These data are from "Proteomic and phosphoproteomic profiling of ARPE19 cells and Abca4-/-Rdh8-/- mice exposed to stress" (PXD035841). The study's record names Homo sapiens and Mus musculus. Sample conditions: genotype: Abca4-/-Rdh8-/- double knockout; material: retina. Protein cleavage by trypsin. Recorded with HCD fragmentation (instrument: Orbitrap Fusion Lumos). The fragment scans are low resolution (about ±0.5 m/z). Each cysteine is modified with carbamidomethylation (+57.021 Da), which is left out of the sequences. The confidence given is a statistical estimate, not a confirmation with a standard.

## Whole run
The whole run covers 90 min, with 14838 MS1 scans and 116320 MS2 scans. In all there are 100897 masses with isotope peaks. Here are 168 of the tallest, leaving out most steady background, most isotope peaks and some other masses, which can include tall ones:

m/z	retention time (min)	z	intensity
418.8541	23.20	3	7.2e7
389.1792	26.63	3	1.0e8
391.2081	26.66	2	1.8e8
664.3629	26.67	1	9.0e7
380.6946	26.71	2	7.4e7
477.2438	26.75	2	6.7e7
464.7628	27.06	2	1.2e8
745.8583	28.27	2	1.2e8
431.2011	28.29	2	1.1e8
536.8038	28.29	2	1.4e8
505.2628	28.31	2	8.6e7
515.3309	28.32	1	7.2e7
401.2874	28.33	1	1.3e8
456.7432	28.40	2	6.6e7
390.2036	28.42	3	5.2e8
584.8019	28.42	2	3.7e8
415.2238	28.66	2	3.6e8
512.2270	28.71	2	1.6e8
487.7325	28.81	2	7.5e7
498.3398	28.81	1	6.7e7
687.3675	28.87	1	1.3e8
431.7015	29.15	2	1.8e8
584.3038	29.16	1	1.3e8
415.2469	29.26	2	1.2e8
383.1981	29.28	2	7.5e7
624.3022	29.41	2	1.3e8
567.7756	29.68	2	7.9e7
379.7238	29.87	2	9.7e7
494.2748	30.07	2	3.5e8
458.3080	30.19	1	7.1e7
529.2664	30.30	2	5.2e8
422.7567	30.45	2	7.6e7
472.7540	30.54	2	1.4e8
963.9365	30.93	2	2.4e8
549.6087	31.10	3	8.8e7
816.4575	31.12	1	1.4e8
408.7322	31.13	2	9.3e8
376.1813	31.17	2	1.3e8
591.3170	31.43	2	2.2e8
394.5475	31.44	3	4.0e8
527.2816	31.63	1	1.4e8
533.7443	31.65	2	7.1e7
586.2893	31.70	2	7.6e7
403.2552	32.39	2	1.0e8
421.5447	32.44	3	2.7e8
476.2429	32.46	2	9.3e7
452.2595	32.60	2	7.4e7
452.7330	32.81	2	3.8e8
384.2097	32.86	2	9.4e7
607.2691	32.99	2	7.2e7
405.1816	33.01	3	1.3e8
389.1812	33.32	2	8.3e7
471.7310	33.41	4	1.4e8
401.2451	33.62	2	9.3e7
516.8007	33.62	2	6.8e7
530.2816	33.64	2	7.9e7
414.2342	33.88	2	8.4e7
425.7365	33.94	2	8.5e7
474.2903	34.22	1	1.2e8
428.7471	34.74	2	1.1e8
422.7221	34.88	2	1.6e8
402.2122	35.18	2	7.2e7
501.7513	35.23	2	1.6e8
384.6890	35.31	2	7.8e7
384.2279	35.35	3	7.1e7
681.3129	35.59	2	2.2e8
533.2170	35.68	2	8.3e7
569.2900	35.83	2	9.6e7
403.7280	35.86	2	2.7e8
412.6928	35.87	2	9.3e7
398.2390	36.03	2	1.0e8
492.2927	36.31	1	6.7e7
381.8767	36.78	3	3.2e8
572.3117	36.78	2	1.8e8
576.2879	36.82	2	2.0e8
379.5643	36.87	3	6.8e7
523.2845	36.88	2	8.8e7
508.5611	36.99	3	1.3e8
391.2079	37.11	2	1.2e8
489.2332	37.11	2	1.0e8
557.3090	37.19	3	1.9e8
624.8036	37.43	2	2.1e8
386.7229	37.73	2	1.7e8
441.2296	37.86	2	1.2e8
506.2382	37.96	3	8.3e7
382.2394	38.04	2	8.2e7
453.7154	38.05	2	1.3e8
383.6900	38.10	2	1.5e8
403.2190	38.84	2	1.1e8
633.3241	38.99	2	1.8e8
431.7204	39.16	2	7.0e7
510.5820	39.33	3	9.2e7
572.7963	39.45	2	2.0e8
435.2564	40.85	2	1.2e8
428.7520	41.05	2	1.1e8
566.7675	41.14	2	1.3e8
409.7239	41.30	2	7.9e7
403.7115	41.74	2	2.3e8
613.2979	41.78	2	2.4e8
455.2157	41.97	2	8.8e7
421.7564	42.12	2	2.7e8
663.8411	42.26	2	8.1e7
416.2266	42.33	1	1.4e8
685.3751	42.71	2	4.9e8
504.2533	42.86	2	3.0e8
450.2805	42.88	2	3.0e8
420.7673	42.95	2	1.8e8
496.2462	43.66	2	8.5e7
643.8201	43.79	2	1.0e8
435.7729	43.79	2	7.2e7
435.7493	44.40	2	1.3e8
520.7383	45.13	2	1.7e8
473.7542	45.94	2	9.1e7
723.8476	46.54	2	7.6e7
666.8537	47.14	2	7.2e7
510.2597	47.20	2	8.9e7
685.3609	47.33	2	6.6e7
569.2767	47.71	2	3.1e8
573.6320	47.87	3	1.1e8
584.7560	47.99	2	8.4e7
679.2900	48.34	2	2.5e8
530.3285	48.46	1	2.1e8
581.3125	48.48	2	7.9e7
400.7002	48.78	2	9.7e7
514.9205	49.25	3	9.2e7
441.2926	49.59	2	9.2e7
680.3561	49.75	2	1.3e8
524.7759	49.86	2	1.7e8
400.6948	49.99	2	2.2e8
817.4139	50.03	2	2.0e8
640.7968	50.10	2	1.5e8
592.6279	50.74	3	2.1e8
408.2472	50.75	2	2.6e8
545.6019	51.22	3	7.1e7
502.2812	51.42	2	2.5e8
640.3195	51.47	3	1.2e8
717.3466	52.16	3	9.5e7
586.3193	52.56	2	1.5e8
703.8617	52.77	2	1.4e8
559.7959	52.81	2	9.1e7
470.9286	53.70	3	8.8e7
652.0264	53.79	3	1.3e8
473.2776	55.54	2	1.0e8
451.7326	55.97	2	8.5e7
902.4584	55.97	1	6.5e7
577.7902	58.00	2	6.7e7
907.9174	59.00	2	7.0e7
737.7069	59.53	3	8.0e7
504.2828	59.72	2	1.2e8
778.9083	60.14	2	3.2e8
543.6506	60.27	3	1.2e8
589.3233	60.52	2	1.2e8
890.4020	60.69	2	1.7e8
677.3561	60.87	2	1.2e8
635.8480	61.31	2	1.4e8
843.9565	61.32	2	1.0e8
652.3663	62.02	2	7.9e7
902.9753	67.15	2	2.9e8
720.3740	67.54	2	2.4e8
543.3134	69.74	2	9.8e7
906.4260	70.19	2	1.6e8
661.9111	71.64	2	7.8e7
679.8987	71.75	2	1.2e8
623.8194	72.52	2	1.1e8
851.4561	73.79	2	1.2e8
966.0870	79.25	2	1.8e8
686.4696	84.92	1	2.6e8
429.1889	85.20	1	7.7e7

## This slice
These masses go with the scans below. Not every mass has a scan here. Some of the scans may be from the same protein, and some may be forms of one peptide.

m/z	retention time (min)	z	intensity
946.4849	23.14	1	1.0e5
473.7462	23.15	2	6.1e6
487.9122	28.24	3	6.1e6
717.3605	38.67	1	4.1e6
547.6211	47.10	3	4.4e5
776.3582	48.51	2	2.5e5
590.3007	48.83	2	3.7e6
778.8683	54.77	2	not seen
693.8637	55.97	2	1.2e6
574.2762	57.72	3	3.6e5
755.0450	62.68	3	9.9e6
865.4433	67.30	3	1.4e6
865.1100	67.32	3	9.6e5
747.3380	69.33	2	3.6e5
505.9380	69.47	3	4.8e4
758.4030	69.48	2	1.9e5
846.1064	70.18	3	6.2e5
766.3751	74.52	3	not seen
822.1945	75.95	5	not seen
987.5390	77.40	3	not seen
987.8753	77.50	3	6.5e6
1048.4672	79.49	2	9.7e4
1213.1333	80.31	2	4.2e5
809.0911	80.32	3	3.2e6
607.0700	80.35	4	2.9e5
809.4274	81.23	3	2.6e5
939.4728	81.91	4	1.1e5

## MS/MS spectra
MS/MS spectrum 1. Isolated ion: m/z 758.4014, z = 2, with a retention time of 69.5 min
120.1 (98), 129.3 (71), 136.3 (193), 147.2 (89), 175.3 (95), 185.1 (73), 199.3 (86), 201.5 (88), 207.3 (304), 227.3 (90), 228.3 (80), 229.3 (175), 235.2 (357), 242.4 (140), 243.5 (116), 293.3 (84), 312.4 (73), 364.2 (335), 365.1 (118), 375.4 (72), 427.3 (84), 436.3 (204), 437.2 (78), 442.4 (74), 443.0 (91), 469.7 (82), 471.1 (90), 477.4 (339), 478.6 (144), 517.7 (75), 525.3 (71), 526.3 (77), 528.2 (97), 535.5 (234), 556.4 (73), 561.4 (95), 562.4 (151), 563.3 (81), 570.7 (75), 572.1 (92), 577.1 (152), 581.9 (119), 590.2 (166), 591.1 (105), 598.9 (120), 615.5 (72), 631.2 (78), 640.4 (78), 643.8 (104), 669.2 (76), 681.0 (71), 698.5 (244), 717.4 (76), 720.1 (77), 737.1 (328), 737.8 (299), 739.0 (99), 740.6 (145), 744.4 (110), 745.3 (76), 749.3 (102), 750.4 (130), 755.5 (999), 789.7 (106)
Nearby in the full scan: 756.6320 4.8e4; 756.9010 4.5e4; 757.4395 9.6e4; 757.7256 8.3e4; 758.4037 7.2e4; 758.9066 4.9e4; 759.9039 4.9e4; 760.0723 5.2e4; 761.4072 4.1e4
Interpreted peaks: 175.3: y1 +R, 436.3: y3 +NF, 535.5: y4 +V, 698.5: y5 +Y, 755.5: y6 +G, 577.1: y9++ +LLK[Carbamyl], 235.2: b2 +AY, 364.2: b3 +E, 477.4: b4 +L, 590.2: b5 +L, 207.3: a2, 562.4: a5, 120.1: imm F, 136.3: imm Y, 365.1: b3 isotope, 437.2: y3 isotope, 478.6: b4 isotope
Putative peptide: AYELLK[Carbamyl]GYVNFR (prob. 90%)
Source protein: Retinaldehyde-binding protein 1 (Rlbp1, Q9Z275)

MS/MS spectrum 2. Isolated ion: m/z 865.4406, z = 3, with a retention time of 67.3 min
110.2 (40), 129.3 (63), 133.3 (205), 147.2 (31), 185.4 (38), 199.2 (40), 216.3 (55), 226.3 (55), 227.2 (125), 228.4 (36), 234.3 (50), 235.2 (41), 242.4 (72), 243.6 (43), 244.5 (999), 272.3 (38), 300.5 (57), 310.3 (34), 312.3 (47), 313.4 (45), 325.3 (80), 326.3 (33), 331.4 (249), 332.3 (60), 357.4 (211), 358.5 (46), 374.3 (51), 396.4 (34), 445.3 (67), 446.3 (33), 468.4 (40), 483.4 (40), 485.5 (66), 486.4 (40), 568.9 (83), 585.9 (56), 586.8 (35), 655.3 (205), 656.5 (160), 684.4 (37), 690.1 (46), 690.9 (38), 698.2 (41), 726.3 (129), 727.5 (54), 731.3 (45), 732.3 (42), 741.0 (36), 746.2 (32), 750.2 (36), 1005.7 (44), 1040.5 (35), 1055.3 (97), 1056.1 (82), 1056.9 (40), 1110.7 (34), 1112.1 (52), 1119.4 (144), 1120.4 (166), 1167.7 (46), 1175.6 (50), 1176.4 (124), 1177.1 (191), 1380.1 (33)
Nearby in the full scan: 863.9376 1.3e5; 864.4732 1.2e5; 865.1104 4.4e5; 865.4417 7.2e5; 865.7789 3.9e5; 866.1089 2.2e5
Interpreted peaks: 147.2: y1 +K, 234.3: y2 +S, 331.4: y3 +P, 445.3: y4 +N, 655.3: y6 +PL, 726.3: y7 +A, 690.1: y13++, 1055.3: y19++, 1119.4: y20++ +Q[Deamidated], 1176.4: y21++ +L, 244.5: b2 +DQ, 357.4: b3 +L, 226.3: b2-H2O, 227.2: b2-NH3, 110.2: imm H, 358.5: b3 isotope, 727.5: y7 isotope
Putative peptide: DQLQ[Deamidated]TFSEEHPVLLTEAPLNPSK (prob. 55%); DQLQTFSEEHPVLLTEAPLNPSK picked at isotope +1 (prob. 25%); DQLQTFSEEHPVLLTEAPLN[Deamidated]PSK (prob. 10%)
Source protein: Beta-centractin (Actr1b, Q8R5C5)

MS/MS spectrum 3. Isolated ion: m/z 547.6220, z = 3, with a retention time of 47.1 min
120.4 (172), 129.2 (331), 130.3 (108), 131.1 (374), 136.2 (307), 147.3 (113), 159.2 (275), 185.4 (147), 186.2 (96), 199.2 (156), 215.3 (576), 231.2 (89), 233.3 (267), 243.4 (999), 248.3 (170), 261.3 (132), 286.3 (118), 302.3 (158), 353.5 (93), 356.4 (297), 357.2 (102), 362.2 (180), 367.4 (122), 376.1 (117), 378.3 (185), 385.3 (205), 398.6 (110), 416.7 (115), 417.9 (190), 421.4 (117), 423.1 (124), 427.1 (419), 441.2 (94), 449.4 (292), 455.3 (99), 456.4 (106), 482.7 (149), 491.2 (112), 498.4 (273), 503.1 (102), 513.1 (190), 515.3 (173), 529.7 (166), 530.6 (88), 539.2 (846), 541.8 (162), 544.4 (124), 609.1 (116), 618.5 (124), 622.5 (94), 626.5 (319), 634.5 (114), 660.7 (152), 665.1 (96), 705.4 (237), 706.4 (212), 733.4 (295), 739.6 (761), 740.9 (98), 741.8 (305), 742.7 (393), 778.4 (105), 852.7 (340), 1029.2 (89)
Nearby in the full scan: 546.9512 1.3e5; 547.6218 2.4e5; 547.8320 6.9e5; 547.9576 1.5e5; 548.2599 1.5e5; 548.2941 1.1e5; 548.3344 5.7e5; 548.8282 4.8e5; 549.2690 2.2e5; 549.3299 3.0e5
Interpreted peaks: 147.3: y1 +K, 618.5: y6, 705.4: y7 +S, 353.5: y7++, 515.3: y10++ +PLL, 660.7: y12++ +YK, 741.8: y13++ +Y, 159.2: b2 +SA, 243.4: b4++ +YY, 129.2: y1-H2O, 131.1: a2, 541.8: prec-H2O+++, 136.2: imm Y
Putative peptide: SAYYKPLLSAEEAAK (prob. 50%)
Source protein: Staphylococcal nuclease domain-containing protein 1 (Snd1, Q78PY7), if the peptide is right

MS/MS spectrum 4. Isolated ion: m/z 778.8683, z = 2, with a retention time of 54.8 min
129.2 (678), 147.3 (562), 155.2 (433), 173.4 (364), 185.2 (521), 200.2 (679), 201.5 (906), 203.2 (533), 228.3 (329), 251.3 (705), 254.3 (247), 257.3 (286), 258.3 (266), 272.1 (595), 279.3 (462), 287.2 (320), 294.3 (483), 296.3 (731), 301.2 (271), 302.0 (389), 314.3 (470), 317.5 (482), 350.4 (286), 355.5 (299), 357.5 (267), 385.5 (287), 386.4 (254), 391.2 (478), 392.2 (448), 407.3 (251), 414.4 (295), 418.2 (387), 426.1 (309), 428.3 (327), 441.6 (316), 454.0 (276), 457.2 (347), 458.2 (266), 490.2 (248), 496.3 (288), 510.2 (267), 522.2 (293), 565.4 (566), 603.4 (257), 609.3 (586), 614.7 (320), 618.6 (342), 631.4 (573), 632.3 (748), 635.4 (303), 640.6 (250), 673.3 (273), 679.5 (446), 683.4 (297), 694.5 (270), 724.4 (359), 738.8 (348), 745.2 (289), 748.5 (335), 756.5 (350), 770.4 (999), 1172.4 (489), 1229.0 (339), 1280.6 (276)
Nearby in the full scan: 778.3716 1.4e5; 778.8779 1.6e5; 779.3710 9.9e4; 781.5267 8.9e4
Interpreted peaks: 147.3: y1 +K, 317.5: y3 +GI, 418.2: y4 +T, 565.4: y5 +F, 694.5: y6 +Q[Deamidated], 679.5: y12++, 129.2: b2 +AG, 200.2: b3 +A, 1280.6: b13-NH3, 301.2: a4
Putative peptide: AGAESDGQFQ[Deamidated]FTGIK (prob. 90%); AGAESDGQ[Deamidated]FQFTGIK (prob. 5%)
Same sequence; the site is what is uncertain.
Source protein: ATP synthase F(0) complex subunit k, mitochondrial (Atp5mk, Q78IK2)

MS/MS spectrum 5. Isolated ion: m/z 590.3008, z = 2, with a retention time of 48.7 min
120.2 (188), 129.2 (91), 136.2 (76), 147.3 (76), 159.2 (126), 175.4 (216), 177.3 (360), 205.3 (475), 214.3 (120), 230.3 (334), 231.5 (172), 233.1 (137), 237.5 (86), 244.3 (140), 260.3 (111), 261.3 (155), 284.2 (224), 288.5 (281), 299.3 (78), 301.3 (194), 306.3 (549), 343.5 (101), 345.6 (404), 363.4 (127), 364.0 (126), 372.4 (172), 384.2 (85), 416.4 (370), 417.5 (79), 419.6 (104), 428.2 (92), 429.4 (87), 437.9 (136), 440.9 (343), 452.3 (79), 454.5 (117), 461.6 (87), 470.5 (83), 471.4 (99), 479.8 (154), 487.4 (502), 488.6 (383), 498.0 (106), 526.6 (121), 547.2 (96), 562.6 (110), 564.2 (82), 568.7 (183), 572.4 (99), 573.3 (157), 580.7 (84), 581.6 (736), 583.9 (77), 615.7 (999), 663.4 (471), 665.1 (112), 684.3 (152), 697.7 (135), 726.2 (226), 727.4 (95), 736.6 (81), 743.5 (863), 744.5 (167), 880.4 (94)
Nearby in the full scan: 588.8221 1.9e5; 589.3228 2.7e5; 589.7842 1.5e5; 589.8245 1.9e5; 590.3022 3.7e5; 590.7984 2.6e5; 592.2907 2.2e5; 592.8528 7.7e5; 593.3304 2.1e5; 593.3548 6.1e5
Interpreted peaks: 175.4: y1 +R, 288.5: y2 +L, 345.6: y3 +G, 416.4: y4 +A, 487.4: y5 +A, 615.7: y6 +Q, 743.5: y7 +Q, 372.4: y7++, 437.9: y8++ +M, 205.3: b2 +GF, 306.3: b3 +T, 470.5: y5-NH3, 177.3: a2, 581.6: prec-H2O++, 120.2: imm F, 417.5: y4 isotope, 744.5: y7 isotope
Putative peptide: GFTMQQAAGLR (prob. 99%)
Source protein: Retinaldehyde-binding protein 1 (Rlbp1, Q9Z275)

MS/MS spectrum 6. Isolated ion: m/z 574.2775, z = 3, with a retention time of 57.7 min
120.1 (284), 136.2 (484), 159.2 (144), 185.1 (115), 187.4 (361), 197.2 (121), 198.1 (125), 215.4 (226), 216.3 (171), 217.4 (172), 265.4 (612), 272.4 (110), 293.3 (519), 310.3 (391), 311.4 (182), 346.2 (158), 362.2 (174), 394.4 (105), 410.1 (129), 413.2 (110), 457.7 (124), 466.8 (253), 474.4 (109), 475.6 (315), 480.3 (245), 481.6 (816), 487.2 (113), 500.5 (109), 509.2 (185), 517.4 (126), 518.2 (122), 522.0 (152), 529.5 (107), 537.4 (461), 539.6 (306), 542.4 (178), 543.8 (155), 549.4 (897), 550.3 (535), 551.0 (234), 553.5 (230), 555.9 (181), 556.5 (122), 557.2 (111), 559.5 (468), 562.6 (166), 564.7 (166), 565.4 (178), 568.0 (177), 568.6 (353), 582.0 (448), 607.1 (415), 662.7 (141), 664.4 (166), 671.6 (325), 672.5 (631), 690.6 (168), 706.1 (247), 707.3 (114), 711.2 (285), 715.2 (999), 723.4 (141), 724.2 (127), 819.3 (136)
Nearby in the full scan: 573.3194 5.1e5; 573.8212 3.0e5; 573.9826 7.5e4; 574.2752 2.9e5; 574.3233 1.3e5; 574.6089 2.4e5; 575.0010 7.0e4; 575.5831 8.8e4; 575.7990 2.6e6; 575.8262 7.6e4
Interpreted peaks: 480.3: y4, 537.4: y5 +G, 723.4: y6 +W, 413.2: y7++ +T, 522.0: y9++ +AF, 607.1: y11++ +IG, 664.4: y12++ +D, 715.2: y13++ +T, 293.3: b2 +YE, 394.4: b3 +T, 509.2: b4 +D, 265.4: a2, 568.6: prec-H2O+++, 120.1: imm F, 136.2: imm Y, 159.2: imm W
Putative peptide: YETDIGAFTWGPHAR (prob. 99%)
Source protein: Amphiphysin (Amph, A0A668KM31)

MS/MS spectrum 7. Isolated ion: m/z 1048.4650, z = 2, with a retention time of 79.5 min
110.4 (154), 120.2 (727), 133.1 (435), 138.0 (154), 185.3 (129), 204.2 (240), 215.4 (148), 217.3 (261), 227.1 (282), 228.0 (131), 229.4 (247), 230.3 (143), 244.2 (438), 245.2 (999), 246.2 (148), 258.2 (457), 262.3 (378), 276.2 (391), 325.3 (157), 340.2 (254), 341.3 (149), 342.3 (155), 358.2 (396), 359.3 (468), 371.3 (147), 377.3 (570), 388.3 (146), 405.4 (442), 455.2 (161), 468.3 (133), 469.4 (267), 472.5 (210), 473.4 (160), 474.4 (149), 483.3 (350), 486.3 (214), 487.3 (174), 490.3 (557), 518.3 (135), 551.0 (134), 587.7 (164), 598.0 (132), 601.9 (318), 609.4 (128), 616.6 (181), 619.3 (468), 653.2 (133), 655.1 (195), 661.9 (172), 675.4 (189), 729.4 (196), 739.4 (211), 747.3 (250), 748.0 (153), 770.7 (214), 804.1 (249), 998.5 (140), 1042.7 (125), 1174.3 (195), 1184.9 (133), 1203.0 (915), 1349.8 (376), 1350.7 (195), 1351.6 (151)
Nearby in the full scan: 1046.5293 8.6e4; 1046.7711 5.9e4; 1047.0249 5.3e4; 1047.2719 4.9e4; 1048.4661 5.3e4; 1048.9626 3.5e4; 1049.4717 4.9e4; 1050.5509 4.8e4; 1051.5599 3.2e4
Interpreted peaks: 133.1: y1 +N, 262.3: y2 +E, 377.3: y3 +D, 490.3: y4 +I, 619.3: y5 +E, 747.3: y6 +Q, 483.3: b4, 770.7: b7 +GDD, 998.5: b9 +LD, 601.9: b11++ +GF, 1349.8: b12 +F, 675.4: b12++, 739.4: b13++ +Q, 804.1: b14++ +E, 245.2: y2-NH3, 729.4: y6-H2O, 229.4: b2-H2O, 110.4: imm H, 120.2: imm F, 1350.7: b12 isotope
Putative peptide: VFVHGDDLDGFFQEIDEN (prob. 99%)
Source protein: Retinaldehyde-binding protein 1 (Rlbp1, Q9Z275)

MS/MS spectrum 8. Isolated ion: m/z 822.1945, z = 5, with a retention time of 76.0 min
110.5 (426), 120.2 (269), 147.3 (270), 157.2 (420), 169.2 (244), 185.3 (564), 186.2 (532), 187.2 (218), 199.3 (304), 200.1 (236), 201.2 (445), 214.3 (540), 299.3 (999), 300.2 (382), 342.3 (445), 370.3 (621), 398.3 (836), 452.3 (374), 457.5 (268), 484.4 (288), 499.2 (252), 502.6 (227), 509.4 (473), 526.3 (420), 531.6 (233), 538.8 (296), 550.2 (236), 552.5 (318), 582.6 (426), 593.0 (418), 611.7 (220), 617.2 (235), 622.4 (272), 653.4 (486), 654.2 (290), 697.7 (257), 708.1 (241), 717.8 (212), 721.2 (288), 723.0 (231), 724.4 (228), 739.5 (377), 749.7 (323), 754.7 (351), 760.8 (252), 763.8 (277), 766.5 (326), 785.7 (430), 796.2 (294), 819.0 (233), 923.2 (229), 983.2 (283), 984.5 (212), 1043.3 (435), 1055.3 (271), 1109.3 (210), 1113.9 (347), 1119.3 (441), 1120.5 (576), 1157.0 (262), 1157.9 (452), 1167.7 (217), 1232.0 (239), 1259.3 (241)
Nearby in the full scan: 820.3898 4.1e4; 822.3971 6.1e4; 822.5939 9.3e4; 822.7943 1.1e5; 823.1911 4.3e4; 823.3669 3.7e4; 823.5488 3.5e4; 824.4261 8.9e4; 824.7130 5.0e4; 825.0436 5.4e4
Interpreted peaks: 147.3: y1 +K, 552.5: y6, 653.4: y7 +T, 766.5: y8 +L, 452.3: y9++ +H, 582.6: y11++ +FL, 1043.3: y29+++, 1119.3: y31+++ +DI, 299.3: b3 +LAN, 398.3: b4 +V, 526.3: b5 +Q, 622.4: b6-NH3, 1259.3: b24-H2O++, 157.2: a2, 1157.0: y21++ or y32+++, 819.0: prec-H2O^5, 120.2: imm F
Putative peptide: LANVQLLDIDGGFVHSDGAISCHDM[Oxidation]FDFLHLTGGGYAK (prob. 90%)
Source protein: Platelet-activating factor acetylhydrolase IB subunit alpha2 (Pafah1b2, Q61206)

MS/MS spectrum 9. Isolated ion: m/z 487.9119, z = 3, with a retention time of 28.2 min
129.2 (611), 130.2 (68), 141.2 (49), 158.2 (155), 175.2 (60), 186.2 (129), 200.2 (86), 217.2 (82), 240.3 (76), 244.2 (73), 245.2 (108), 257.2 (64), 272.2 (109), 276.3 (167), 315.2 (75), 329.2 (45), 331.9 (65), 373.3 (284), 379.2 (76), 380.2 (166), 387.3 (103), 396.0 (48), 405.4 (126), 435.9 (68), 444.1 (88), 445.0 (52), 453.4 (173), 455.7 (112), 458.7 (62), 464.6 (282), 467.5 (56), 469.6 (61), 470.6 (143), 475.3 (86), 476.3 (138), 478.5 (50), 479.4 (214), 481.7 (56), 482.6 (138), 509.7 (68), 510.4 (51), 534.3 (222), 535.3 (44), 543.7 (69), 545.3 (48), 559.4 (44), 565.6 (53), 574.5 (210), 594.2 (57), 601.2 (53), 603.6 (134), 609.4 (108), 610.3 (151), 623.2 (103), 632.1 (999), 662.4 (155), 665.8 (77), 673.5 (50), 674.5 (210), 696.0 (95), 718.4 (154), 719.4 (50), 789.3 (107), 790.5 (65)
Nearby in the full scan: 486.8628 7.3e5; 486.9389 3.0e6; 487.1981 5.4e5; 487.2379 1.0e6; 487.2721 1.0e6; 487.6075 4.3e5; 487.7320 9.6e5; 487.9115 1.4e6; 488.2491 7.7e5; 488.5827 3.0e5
Interpreted peaks: 175.2: y1 +R, 276.3: y2 +T, 405.4: y3 +E, 534.3: y4 +E, 662.4: y5 +K, 453.4: y7++ +NE, 574.5: y9++ +EL, 632.1: y10++ +D, 696.0: y11++ +K, 200.2: b2 +AK, 315.2: b3 +D, 158.2: b3++ or y1-NH3, 387.3: y3-H2O or y6-H2O++, 464.6: y11+++ or b8++, 535.3: y4 isotope
Putative peptide: AKDELNEKEETR (prob. 99%)
Source protein: Retinaldehyde-binding protein 1 (Rlbp1, Q9Z275)

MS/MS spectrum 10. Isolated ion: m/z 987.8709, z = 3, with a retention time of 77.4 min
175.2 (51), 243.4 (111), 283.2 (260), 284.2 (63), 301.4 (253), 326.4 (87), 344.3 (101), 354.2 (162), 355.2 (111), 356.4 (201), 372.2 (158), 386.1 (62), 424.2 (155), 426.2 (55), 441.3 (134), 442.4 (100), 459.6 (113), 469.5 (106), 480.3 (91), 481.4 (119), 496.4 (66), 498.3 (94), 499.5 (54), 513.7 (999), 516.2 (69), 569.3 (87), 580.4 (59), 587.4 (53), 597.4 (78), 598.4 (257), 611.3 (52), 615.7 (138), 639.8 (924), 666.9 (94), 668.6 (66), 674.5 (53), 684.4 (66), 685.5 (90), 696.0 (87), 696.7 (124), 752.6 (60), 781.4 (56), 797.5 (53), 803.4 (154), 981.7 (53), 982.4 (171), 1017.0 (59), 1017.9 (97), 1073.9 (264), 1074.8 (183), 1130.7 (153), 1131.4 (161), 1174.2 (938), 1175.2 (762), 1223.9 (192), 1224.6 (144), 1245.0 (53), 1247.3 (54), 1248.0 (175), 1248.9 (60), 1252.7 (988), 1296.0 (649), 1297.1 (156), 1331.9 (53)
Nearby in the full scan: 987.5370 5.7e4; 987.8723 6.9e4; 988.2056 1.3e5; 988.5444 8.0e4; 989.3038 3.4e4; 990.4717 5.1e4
Interpreted peaks: no ion series assigned
Putative peptide: not identified

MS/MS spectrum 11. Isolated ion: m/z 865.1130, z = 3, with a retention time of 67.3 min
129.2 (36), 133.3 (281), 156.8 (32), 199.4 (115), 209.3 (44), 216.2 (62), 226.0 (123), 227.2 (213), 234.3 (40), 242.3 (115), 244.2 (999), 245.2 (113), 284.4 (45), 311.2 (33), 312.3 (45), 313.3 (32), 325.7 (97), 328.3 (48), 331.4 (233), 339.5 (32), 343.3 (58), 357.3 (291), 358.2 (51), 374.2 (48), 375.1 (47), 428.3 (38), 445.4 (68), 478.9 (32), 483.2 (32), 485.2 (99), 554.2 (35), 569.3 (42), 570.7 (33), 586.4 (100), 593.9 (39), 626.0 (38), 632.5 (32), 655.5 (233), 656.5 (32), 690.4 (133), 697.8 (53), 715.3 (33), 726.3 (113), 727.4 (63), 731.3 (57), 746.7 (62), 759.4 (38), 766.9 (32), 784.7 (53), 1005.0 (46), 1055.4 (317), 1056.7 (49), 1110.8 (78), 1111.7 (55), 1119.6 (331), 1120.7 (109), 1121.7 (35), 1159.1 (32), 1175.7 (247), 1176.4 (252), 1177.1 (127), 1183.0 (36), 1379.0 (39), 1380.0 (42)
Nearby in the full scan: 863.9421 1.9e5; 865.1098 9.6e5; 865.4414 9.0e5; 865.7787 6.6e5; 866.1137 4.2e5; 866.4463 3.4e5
Interpreted peaks: 234.3: y2 +SK, 331.4: y3 +P, 445.4: y4 +N, 655.5: y6 +PL, 328.3: y6++, 478.9: y9++ +TEA, 1379.0: y13, 690.4: y13++, 1055.4: y19++, 1175.7: y21++ +LQ, 244.2: b2 +DQ, 357.3: b3 +L, 485.2: b4 +Q, 586.4: b5 +T, 129.2: y1-H2O, 632.5: y12-H2O++, 227.2: b2-NH3, 569.3: b5-NH3, 358.2: b3 isotope, 656.5: y6 isotope
Putative peptide: DQLQTFSEEHPVLLTEAPLNPSK (prob. 99%)
Source protein: Beta-centractin (Actr1b, Q8R5C5)

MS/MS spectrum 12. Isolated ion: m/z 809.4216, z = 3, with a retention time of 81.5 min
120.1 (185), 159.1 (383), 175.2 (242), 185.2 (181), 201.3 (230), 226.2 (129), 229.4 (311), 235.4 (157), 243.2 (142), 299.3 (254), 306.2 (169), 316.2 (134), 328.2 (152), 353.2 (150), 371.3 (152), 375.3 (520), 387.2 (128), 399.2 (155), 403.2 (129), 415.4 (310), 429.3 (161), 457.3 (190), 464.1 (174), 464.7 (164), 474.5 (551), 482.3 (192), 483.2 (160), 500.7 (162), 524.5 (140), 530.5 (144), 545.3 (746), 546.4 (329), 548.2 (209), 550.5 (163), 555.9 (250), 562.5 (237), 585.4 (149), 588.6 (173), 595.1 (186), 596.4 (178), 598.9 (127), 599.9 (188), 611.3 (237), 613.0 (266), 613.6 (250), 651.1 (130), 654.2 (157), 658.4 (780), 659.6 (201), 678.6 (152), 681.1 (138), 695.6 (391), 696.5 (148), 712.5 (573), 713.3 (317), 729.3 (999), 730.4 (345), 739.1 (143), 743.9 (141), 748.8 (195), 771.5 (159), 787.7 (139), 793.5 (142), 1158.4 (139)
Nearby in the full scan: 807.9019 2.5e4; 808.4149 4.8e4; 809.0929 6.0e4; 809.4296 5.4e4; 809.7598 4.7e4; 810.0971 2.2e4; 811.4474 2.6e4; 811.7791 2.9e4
Interpreted peaks: 175.2: y1 +R, 375.3: y3 +AE, 474.5: y4 +V, 545.3: y5 +A, 658.4: y6 +L, 729.3: y7 +A, 793.5: y16++, 243.2: b2 +EL, 371.3: b3 +Q, 712.5: b6 +ELV, 457.3: y4-NH3, 353.2: b3-H2O, 482.3: b4-H2O, 585.4: a5, 546.4: y5 isotope, 659.6: y6 isotope, 713.3: b6 isotope, 730.4: y7 isotope
Putative peptide: ELQELVQAQAASGEELALAVAER picked at isotope +1 (prob. 75%); ELQELVQ[Deamidated]AQAASGEELALAVAER (prob. 10%)
Source protein: Retinaldehyde-binding protein 1 (Rlbp1, Q9Z275), if the peptide is right

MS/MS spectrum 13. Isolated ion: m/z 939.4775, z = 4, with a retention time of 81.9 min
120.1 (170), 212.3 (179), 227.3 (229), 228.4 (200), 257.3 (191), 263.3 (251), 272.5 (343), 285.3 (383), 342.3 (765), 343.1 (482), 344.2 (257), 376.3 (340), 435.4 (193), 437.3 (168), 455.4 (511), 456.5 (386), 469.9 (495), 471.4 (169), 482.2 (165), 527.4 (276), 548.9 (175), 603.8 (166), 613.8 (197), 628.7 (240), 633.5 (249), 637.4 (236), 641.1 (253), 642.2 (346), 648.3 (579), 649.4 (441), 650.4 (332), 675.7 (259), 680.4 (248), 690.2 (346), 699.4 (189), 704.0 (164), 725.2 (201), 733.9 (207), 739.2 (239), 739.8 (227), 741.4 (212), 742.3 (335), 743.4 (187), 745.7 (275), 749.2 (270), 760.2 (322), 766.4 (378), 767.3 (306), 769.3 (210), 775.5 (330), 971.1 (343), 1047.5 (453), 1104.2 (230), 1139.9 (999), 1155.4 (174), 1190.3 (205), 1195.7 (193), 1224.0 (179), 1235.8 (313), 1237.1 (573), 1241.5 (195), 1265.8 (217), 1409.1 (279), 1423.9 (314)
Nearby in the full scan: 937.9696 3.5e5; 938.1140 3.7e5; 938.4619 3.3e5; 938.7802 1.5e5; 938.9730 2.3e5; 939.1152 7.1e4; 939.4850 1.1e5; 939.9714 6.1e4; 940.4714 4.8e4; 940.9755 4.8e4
Interpreted peaks: 272.5: y2 +PR, 742.3: y6, 469.9: y8++ +PV, 1155.4: y10 +GC, 1047.5: y19++, 263.3: b2 +DF, 376.3: b3 +L, 766.4: b7, 1265.8: b12, 633.5: b12++, 690.2: b13++ +L, 739.8: b14++ +V, 1409.1: b27++, 120.1: imm F, 743.4: y6 isotope
Putative peptide: DFLVGPHISLADLVAITELM[Oxidation]HPVGGGCPVFEGHPR picked at isotope +1 (prob. 65%); DFLVGPHISLADLVAITELMHP[Oxidation]VGGGCPVFEGHPR picked at isotope +1 (prob. 5%)
Same sequence; the site is what is uncertain.
Source protein: Glutathione S-transferase theta-1 (Gstt1, Q64471), if the peptide is right

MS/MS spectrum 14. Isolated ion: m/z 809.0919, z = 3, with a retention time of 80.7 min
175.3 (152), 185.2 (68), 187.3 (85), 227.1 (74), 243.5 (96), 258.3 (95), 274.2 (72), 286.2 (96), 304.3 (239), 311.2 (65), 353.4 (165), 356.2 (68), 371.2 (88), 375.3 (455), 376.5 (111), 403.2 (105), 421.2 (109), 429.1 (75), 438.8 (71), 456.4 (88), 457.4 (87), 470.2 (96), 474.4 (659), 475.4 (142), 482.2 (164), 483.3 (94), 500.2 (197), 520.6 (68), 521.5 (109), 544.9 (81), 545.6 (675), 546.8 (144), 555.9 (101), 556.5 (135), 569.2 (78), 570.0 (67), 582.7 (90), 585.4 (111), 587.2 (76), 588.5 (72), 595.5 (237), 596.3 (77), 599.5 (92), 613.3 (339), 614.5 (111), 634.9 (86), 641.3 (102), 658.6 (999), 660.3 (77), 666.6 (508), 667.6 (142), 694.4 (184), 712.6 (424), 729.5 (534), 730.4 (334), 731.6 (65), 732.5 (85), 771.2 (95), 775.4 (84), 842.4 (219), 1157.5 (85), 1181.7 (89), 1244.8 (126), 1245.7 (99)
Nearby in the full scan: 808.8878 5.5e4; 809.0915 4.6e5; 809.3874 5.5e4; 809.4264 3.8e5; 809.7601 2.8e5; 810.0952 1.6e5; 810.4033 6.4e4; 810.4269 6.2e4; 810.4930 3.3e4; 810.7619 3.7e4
Interpreted peaks: 175.3: y1 +R, 304.3: y2 +E, 375.3: y3 +A, 474.4: y4 +V, 545.6: y5 +A, 729.5: y7 +AL, 842.4: y8 +L, 1244.8: y12, 371.2: b3 +ELQ, 500.2: b4 +E, 613.3: b5 +L, 712.6: b6 +V, 520.6: b9++ +QAQ, 1181.7: b11 +AA, 634.9: b12++ +S, 286.2: y2-H2O, 353.4: b3-H2O, 595.5: b5-H2O, 582.7: b11-H2O++, 585.4: a5, 456.4: y4-H2O or b8++, 658.6: y6 or y13++, 376.5: y3 isotope, 475.4: y4 isotope, 546.8: y5 isotope, 614.5: b5 isotope, 1245.7: y12 isotope
Putative peptide: ELQELVQAQAASGEELALAVAER (prob. 99%)
Source protein: Retinaldehyde-binding protein 1 (Rlbp1, Q9Z275)

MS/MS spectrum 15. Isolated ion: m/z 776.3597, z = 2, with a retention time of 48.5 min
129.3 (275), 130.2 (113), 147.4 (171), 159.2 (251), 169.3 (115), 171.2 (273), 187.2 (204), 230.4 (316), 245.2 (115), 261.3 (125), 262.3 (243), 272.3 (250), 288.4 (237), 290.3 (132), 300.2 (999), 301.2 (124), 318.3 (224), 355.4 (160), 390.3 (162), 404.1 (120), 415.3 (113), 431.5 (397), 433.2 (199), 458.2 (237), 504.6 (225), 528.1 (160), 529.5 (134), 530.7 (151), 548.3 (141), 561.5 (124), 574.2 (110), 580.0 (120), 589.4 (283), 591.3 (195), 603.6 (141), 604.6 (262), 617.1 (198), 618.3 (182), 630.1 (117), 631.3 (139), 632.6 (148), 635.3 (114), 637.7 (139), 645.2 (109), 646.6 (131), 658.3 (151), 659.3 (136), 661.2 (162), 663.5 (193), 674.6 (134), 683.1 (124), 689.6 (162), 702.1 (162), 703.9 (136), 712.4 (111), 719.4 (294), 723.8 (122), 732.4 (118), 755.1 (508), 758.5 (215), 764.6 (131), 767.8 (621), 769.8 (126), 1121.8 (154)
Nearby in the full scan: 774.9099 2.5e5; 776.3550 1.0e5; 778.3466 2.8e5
Interpreted peaks: 262.3: y2 +DK, 433.2: y3 +K[Carbamyl], 591.3: y5 +SA, 719.4: y6 +Q, 561.5: y9++ +WSE, 171.2: b2 +LG, 300.2: b3 +E, 431.5: b4 +M, 129.3: y1-H2O, 245.2: y2-NH3, 415.3: y3-H2O, 272.3: a3, 589.4: a5, 767.8: prec-H2O++, 159.2: imm W
Putative peptide: LGEMWSEQSAK[Carbamyl]DK (prob. 90%)
Source protein: High mobility group protein B2 (Hmgb2, P30681)

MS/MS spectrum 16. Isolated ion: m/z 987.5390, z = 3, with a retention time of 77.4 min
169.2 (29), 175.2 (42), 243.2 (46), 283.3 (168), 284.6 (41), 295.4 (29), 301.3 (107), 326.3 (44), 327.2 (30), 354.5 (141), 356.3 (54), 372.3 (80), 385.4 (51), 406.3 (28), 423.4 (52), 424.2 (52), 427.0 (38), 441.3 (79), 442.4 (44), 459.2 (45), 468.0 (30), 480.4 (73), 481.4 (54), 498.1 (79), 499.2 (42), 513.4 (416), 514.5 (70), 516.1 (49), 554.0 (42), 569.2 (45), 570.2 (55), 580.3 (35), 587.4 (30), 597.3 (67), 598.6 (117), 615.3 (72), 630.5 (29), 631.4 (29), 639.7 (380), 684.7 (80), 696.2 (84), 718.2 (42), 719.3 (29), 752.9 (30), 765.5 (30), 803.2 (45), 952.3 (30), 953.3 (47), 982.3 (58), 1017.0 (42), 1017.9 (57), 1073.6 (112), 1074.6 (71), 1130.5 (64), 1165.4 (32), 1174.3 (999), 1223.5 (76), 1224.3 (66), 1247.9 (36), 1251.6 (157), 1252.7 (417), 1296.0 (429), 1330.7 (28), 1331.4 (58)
Interpreted peaks: 175.2: y1 +R, 385.4: y3 +PL, 513.4: y4 +K, 639.7: y11++, 696.2: y12++ +L, 803.2: y14++ +TI, 1073.6: y19++, 1251.6: y23++, 301.3: b3 +EGN, 372.3: b4 +A, 459.2: b5 +S, 615.3: b7 +GV, 169.2: b2-H2O, 283.3: b3-H2O, 441.3: b5-H2O, 597.3: b7-H2O, 514.5: y4 isotope
Putative peptide: EGNASGVSLLEALDTILPPTRPTDKPLR (prob. 99%)
Source protein: Elongation factor 1-alpha 2 (Eef1a2, P62631)

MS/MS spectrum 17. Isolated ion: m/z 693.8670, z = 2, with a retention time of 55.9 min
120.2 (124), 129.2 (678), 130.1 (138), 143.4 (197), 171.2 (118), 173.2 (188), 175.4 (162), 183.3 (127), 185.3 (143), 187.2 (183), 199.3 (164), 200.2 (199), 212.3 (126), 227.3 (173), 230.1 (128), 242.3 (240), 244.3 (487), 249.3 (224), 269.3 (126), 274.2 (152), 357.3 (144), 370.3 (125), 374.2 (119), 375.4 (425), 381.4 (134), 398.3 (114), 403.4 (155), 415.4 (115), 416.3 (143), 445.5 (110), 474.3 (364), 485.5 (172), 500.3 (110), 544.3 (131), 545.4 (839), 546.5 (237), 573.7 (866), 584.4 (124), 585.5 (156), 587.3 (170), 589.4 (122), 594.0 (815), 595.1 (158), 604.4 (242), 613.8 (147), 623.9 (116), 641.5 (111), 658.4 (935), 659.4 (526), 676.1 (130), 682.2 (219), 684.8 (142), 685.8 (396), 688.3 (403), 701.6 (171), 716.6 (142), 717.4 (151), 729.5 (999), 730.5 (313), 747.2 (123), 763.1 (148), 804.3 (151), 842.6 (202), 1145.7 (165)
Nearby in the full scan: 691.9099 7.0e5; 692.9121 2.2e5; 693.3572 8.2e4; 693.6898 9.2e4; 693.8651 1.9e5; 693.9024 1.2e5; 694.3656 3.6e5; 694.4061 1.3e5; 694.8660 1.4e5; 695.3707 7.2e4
Relative to scan 14, this peptide measures about 1038.53 Da lighter. Shared peaks include scan 14's y1, y3, y4 and y7.
Interpreted peaks: 175.4: y1 +R, 375.4: y3 +AE, 474.3: y4 +V, 729.5: y7 +ALA, 230.1: b3 +AAS, 416.3: b5 +GE, 357.3: y3-H2O, 212.3: b3-H2O, 269.3: b4-H2O, 398.3: b5-H2O, 545.4: y5 or b6, 658.4: y6 or b7, 842.6: y8 or b9, 684.8: prec-H2O++, 685.8: prec-NH3++, 730.5: y7 isotope
Putative peptide: AASGEELALAVAER (prob. 99%)
Source protein: Retinaldehyde-binding protein 1 (Rlbp1, Q9Z275)

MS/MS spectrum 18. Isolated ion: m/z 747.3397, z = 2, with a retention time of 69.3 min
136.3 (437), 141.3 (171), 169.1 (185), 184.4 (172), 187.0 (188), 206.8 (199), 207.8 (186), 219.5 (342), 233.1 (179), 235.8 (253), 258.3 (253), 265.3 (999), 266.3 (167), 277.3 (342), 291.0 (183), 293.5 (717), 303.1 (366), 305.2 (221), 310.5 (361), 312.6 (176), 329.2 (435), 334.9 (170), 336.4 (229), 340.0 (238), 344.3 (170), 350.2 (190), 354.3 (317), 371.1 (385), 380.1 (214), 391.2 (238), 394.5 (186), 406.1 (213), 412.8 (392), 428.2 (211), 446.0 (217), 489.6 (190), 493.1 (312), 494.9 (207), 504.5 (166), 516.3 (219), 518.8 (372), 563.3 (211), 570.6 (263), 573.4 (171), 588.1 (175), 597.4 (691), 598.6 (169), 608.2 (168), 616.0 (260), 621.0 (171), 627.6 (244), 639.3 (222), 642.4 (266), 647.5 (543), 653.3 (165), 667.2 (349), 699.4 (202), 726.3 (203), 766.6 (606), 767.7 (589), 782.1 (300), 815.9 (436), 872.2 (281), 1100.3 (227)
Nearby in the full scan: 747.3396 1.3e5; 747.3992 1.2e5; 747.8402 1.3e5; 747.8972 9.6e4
Against scan 6, the neutral mass is about 227.15 Da lighter. The peaks in common include that scan's b2 and b3. Shifted by that mass: that scan's y5 to 310.5 (y3 here).
Interpreted peaks: 310.5: y3 +GPH, 597.4: y5 +TW, 293.5: b2 +YE, 394.5: b3 +T, 265.3: a2
Putative peptide: YETDIGAFTWGPH (prob. 95%)
Source protein: Amphiphysin (Amph, A0A668KM31)

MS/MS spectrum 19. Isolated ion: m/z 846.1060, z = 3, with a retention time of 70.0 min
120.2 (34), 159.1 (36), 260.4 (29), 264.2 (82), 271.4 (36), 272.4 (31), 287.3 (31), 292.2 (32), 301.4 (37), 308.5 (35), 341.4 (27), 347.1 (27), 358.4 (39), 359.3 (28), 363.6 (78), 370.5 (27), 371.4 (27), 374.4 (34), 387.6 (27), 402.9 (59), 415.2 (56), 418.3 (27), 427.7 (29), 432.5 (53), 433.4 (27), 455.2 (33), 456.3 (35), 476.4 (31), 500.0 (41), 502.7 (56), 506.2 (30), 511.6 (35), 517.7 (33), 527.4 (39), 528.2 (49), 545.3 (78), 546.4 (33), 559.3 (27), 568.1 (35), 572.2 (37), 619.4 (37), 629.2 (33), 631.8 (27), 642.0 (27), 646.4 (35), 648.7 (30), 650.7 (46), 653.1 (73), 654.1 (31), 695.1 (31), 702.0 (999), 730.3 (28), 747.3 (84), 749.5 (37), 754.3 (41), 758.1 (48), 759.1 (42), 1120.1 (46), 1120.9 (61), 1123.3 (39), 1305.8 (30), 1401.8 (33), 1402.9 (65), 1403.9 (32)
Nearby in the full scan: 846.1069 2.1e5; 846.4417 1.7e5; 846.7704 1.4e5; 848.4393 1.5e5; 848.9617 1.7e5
Interpreted peaks: 527.4: y4, 747.3: y6 +GY, 1401.8: y12, 758.1: y13++ +L, 292.2: b2 +QY, 545.3: b5-H2O, 646.4: b6-H2O, 264.2: a2 or y4++, 120.2: imm F
Putative peptide: QYASLTGTQALPPLFSLGYHQSR picked at isotope +1 (prob. 60%); QYASLTGTQALPPLFSLGYHQ[Deamidated]SR (prob. 5%)
The 1 Da shift has two readings: isotope or deamidation.
Source protein: Neutral alpha-glucosidase AB (Ganab, Q8BHN3), if the peptide is right

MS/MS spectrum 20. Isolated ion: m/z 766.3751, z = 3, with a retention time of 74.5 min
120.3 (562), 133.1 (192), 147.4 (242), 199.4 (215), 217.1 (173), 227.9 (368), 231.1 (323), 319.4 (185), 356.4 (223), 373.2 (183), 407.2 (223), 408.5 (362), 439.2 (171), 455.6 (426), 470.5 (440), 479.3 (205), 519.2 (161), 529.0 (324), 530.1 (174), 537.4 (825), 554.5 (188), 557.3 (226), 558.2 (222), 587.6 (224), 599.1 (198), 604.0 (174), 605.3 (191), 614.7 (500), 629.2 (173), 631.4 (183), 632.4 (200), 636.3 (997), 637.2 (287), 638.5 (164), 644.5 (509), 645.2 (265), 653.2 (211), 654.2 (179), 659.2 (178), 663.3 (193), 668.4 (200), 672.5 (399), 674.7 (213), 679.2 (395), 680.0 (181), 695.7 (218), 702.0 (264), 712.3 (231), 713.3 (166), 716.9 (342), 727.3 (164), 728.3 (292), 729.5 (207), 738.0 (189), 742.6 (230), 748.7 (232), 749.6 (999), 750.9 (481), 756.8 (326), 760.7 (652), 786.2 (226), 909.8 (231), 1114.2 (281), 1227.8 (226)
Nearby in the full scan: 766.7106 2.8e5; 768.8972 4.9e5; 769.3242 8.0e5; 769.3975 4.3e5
Interpreted peaks: 147.4: y1 +K, 408.5: y3 +NF, 537.4: y4 +E, 636.3: y5 +V, 749.6: y6 +I, 909.8: y7 +C, 455.6: y7++, 529.0: y8++ +F, 557.3: y9++ +G, 1227.8: y10 +N, 614.7: y10++, 356.4: b3 +LLE, 470.5: b4 +N, 728.3: b6 +EE, 199.4: a2, 760.7: prec-H2O+++, 120.3: imm F, 637.2: y5 isotope
Putative peptide: LLENEETQINGFCIVENFK (prob. 99%)
Source protein: Retinaldehyde-binding protein 1 (Rlbp1, Q9Z275)

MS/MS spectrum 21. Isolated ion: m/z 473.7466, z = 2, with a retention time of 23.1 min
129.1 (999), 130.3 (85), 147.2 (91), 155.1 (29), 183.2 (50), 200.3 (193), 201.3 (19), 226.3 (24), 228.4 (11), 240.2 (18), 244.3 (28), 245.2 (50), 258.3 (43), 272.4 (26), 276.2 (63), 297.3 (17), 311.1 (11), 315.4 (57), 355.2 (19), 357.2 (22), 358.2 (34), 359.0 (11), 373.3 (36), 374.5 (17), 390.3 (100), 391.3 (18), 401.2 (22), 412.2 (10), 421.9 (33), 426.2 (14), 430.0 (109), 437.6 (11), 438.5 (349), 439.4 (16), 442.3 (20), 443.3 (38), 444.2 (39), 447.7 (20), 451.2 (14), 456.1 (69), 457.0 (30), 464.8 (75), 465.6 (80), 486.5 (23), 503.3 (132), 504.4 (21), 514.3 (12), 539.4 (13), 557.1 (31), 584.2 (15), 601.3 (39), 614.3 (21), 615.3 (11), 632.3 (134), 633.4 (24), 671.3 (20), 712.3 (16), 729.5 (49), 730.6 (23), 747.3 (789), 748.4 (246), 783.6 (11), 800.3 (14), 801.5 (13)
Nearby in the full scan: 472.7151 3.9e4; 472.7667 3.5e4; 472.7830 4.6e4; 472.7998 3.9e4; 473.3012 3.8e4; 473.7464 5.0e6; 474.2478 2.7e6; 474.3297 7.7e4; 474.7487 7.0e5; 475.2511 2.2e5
Compared with scan 9, the neutral mass is about 515.24 Da lighter. Shared peaks include that scan's b2 and b3. Moved by the same mass, divided by the ion's charge: that scan's y5 to 147.2 (y1 here), y11++ to 438.5 (y7++ here).
Interpreted peaks: 147.2: y1 +K, 276.2: y2 +E, 390.3: y3 +N, 503.3: y4 +L, 632.3: y5 +E, 747.3: y6 +D, 438.5: y7++ +K, 200.3: b2 +AK, 315.4: b3 +D, 444.2: b4 +E, 129.1: y1-H2O, 258.3: y2-H2O, 373.3: y3-NH3, 486.5: y4-NH3, 614.3: y5-H2O, 729.5: y6-H2O, 183.2: b2-NH3, 464.8: prec-H2O++, 391.3: y3 isotope, 504.4: y4 isotope, 615.3: y5-H2O isotope, 633.4: y5 isotope, 730.6: y6-H2O isotope, 748.4: y6 isotope
Putative peptide: AKDELNEK (prob. 99%)
Source protein: Retinaldehyde-binding protein 1 (Rlbp1, Q9Z275)

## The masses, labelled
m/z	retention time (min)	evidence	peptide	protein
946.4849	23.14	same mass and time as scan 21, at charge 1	AKDELNEK	Rlbp1
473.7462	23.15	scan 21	AKDELNEK	Rlbp1
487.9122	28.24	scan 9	AKDELNEKEETR	Rlbp1
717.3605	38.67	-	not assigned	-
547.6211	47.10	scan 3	SAYYKPLLSAEEAAK (uncertain)	Snd1, if the peptide is right
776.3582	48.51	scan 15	LGEMWSEQSAK[Carbamyl]DK	Hmgb2
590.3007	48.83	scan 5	GFTMQQAAGLR	Rlbp1
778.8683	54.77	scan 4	AGAESDGQFQ[Deamidated]FTGIK (site uncertain)	Atp5mk
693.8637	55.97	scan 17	AASGEELALAVAER	Rlbp1
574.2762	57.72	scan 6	YETDIGAFTWGPHAR	Amph
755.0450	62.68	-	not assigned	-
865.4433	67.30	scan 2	DQLQ[Deamidated]TFSEEHPVLLTEAPLNPSK (modification uncertain)	Actr1b
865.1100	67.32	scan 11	DQLQTFSEEHPVLLTEAPLNPSK	Actr1b
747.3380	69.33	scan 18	YETDIGAFTWGPH	Amph
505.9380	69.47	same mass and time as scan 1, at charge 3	AYELLK[Carbamyl]GYVNFR	Rlbp1
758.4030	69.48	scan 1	AYELLK[Carbamyl]GYVNFR	Rlbp1
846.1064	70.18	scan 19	QYASLTGTQALPPLFSLGYHQSR picked at isotope +1 (uncertain)	Ganab, if the peptide is right
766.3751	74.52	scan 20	LLENEETQINGFCIVENFK	Rlbp1
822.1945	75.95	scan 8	LANVQLLDIDGGFVHSDGAISCHDM[Oxidation]FDFLHLTGGGYAK	Pafah1b2
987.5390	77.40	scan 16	EGNASGVSLLEALDTILPPTRPTDKPLR	Eef1a2
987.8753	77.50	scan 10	not assigned	-
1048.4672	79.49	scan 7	VFVHGDDLDGFFQEIDEN	Rlbp1
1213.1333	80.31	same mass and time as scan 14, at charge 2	ELQELVQAQAASGEELALAVAER	Rlbp1
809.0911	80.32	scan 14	ELQELVQAQAASGEELALAVAER	Rlbp1
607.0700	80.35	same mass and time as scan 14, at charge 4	ELQELVQAQAASGEELALAVAER	Rlbp1
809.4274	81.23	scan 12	ELQELVQAQAASGEELALAVAER picked at isotope +1 (uncertain)	Rlbp1, if the peptide is right
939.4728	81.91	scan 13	DFLVGPHISLADLVAITELM[Oxidation]HPVGGGCPVFEGHPR picked at isotope +1 (uncertain)	Gstt1, if the peptide is right

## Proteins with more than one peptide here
- Scans 1, 5, 7, 9, 14, 17, 20 and 21: 8 peptides of Retinaldehyde-binding protein 1 (Rlbp1, Q9Z275). These scans cover residues 48-59, 65-87, 110-121, 187-216 and 266-283 of its 317 residues. Scan 12 may belong here too.
- Scans 6 and 18: 2 peptides of Amphiphysin (Amph, A0A668KM31). These scans cover residues 423-437 of its 820 residues.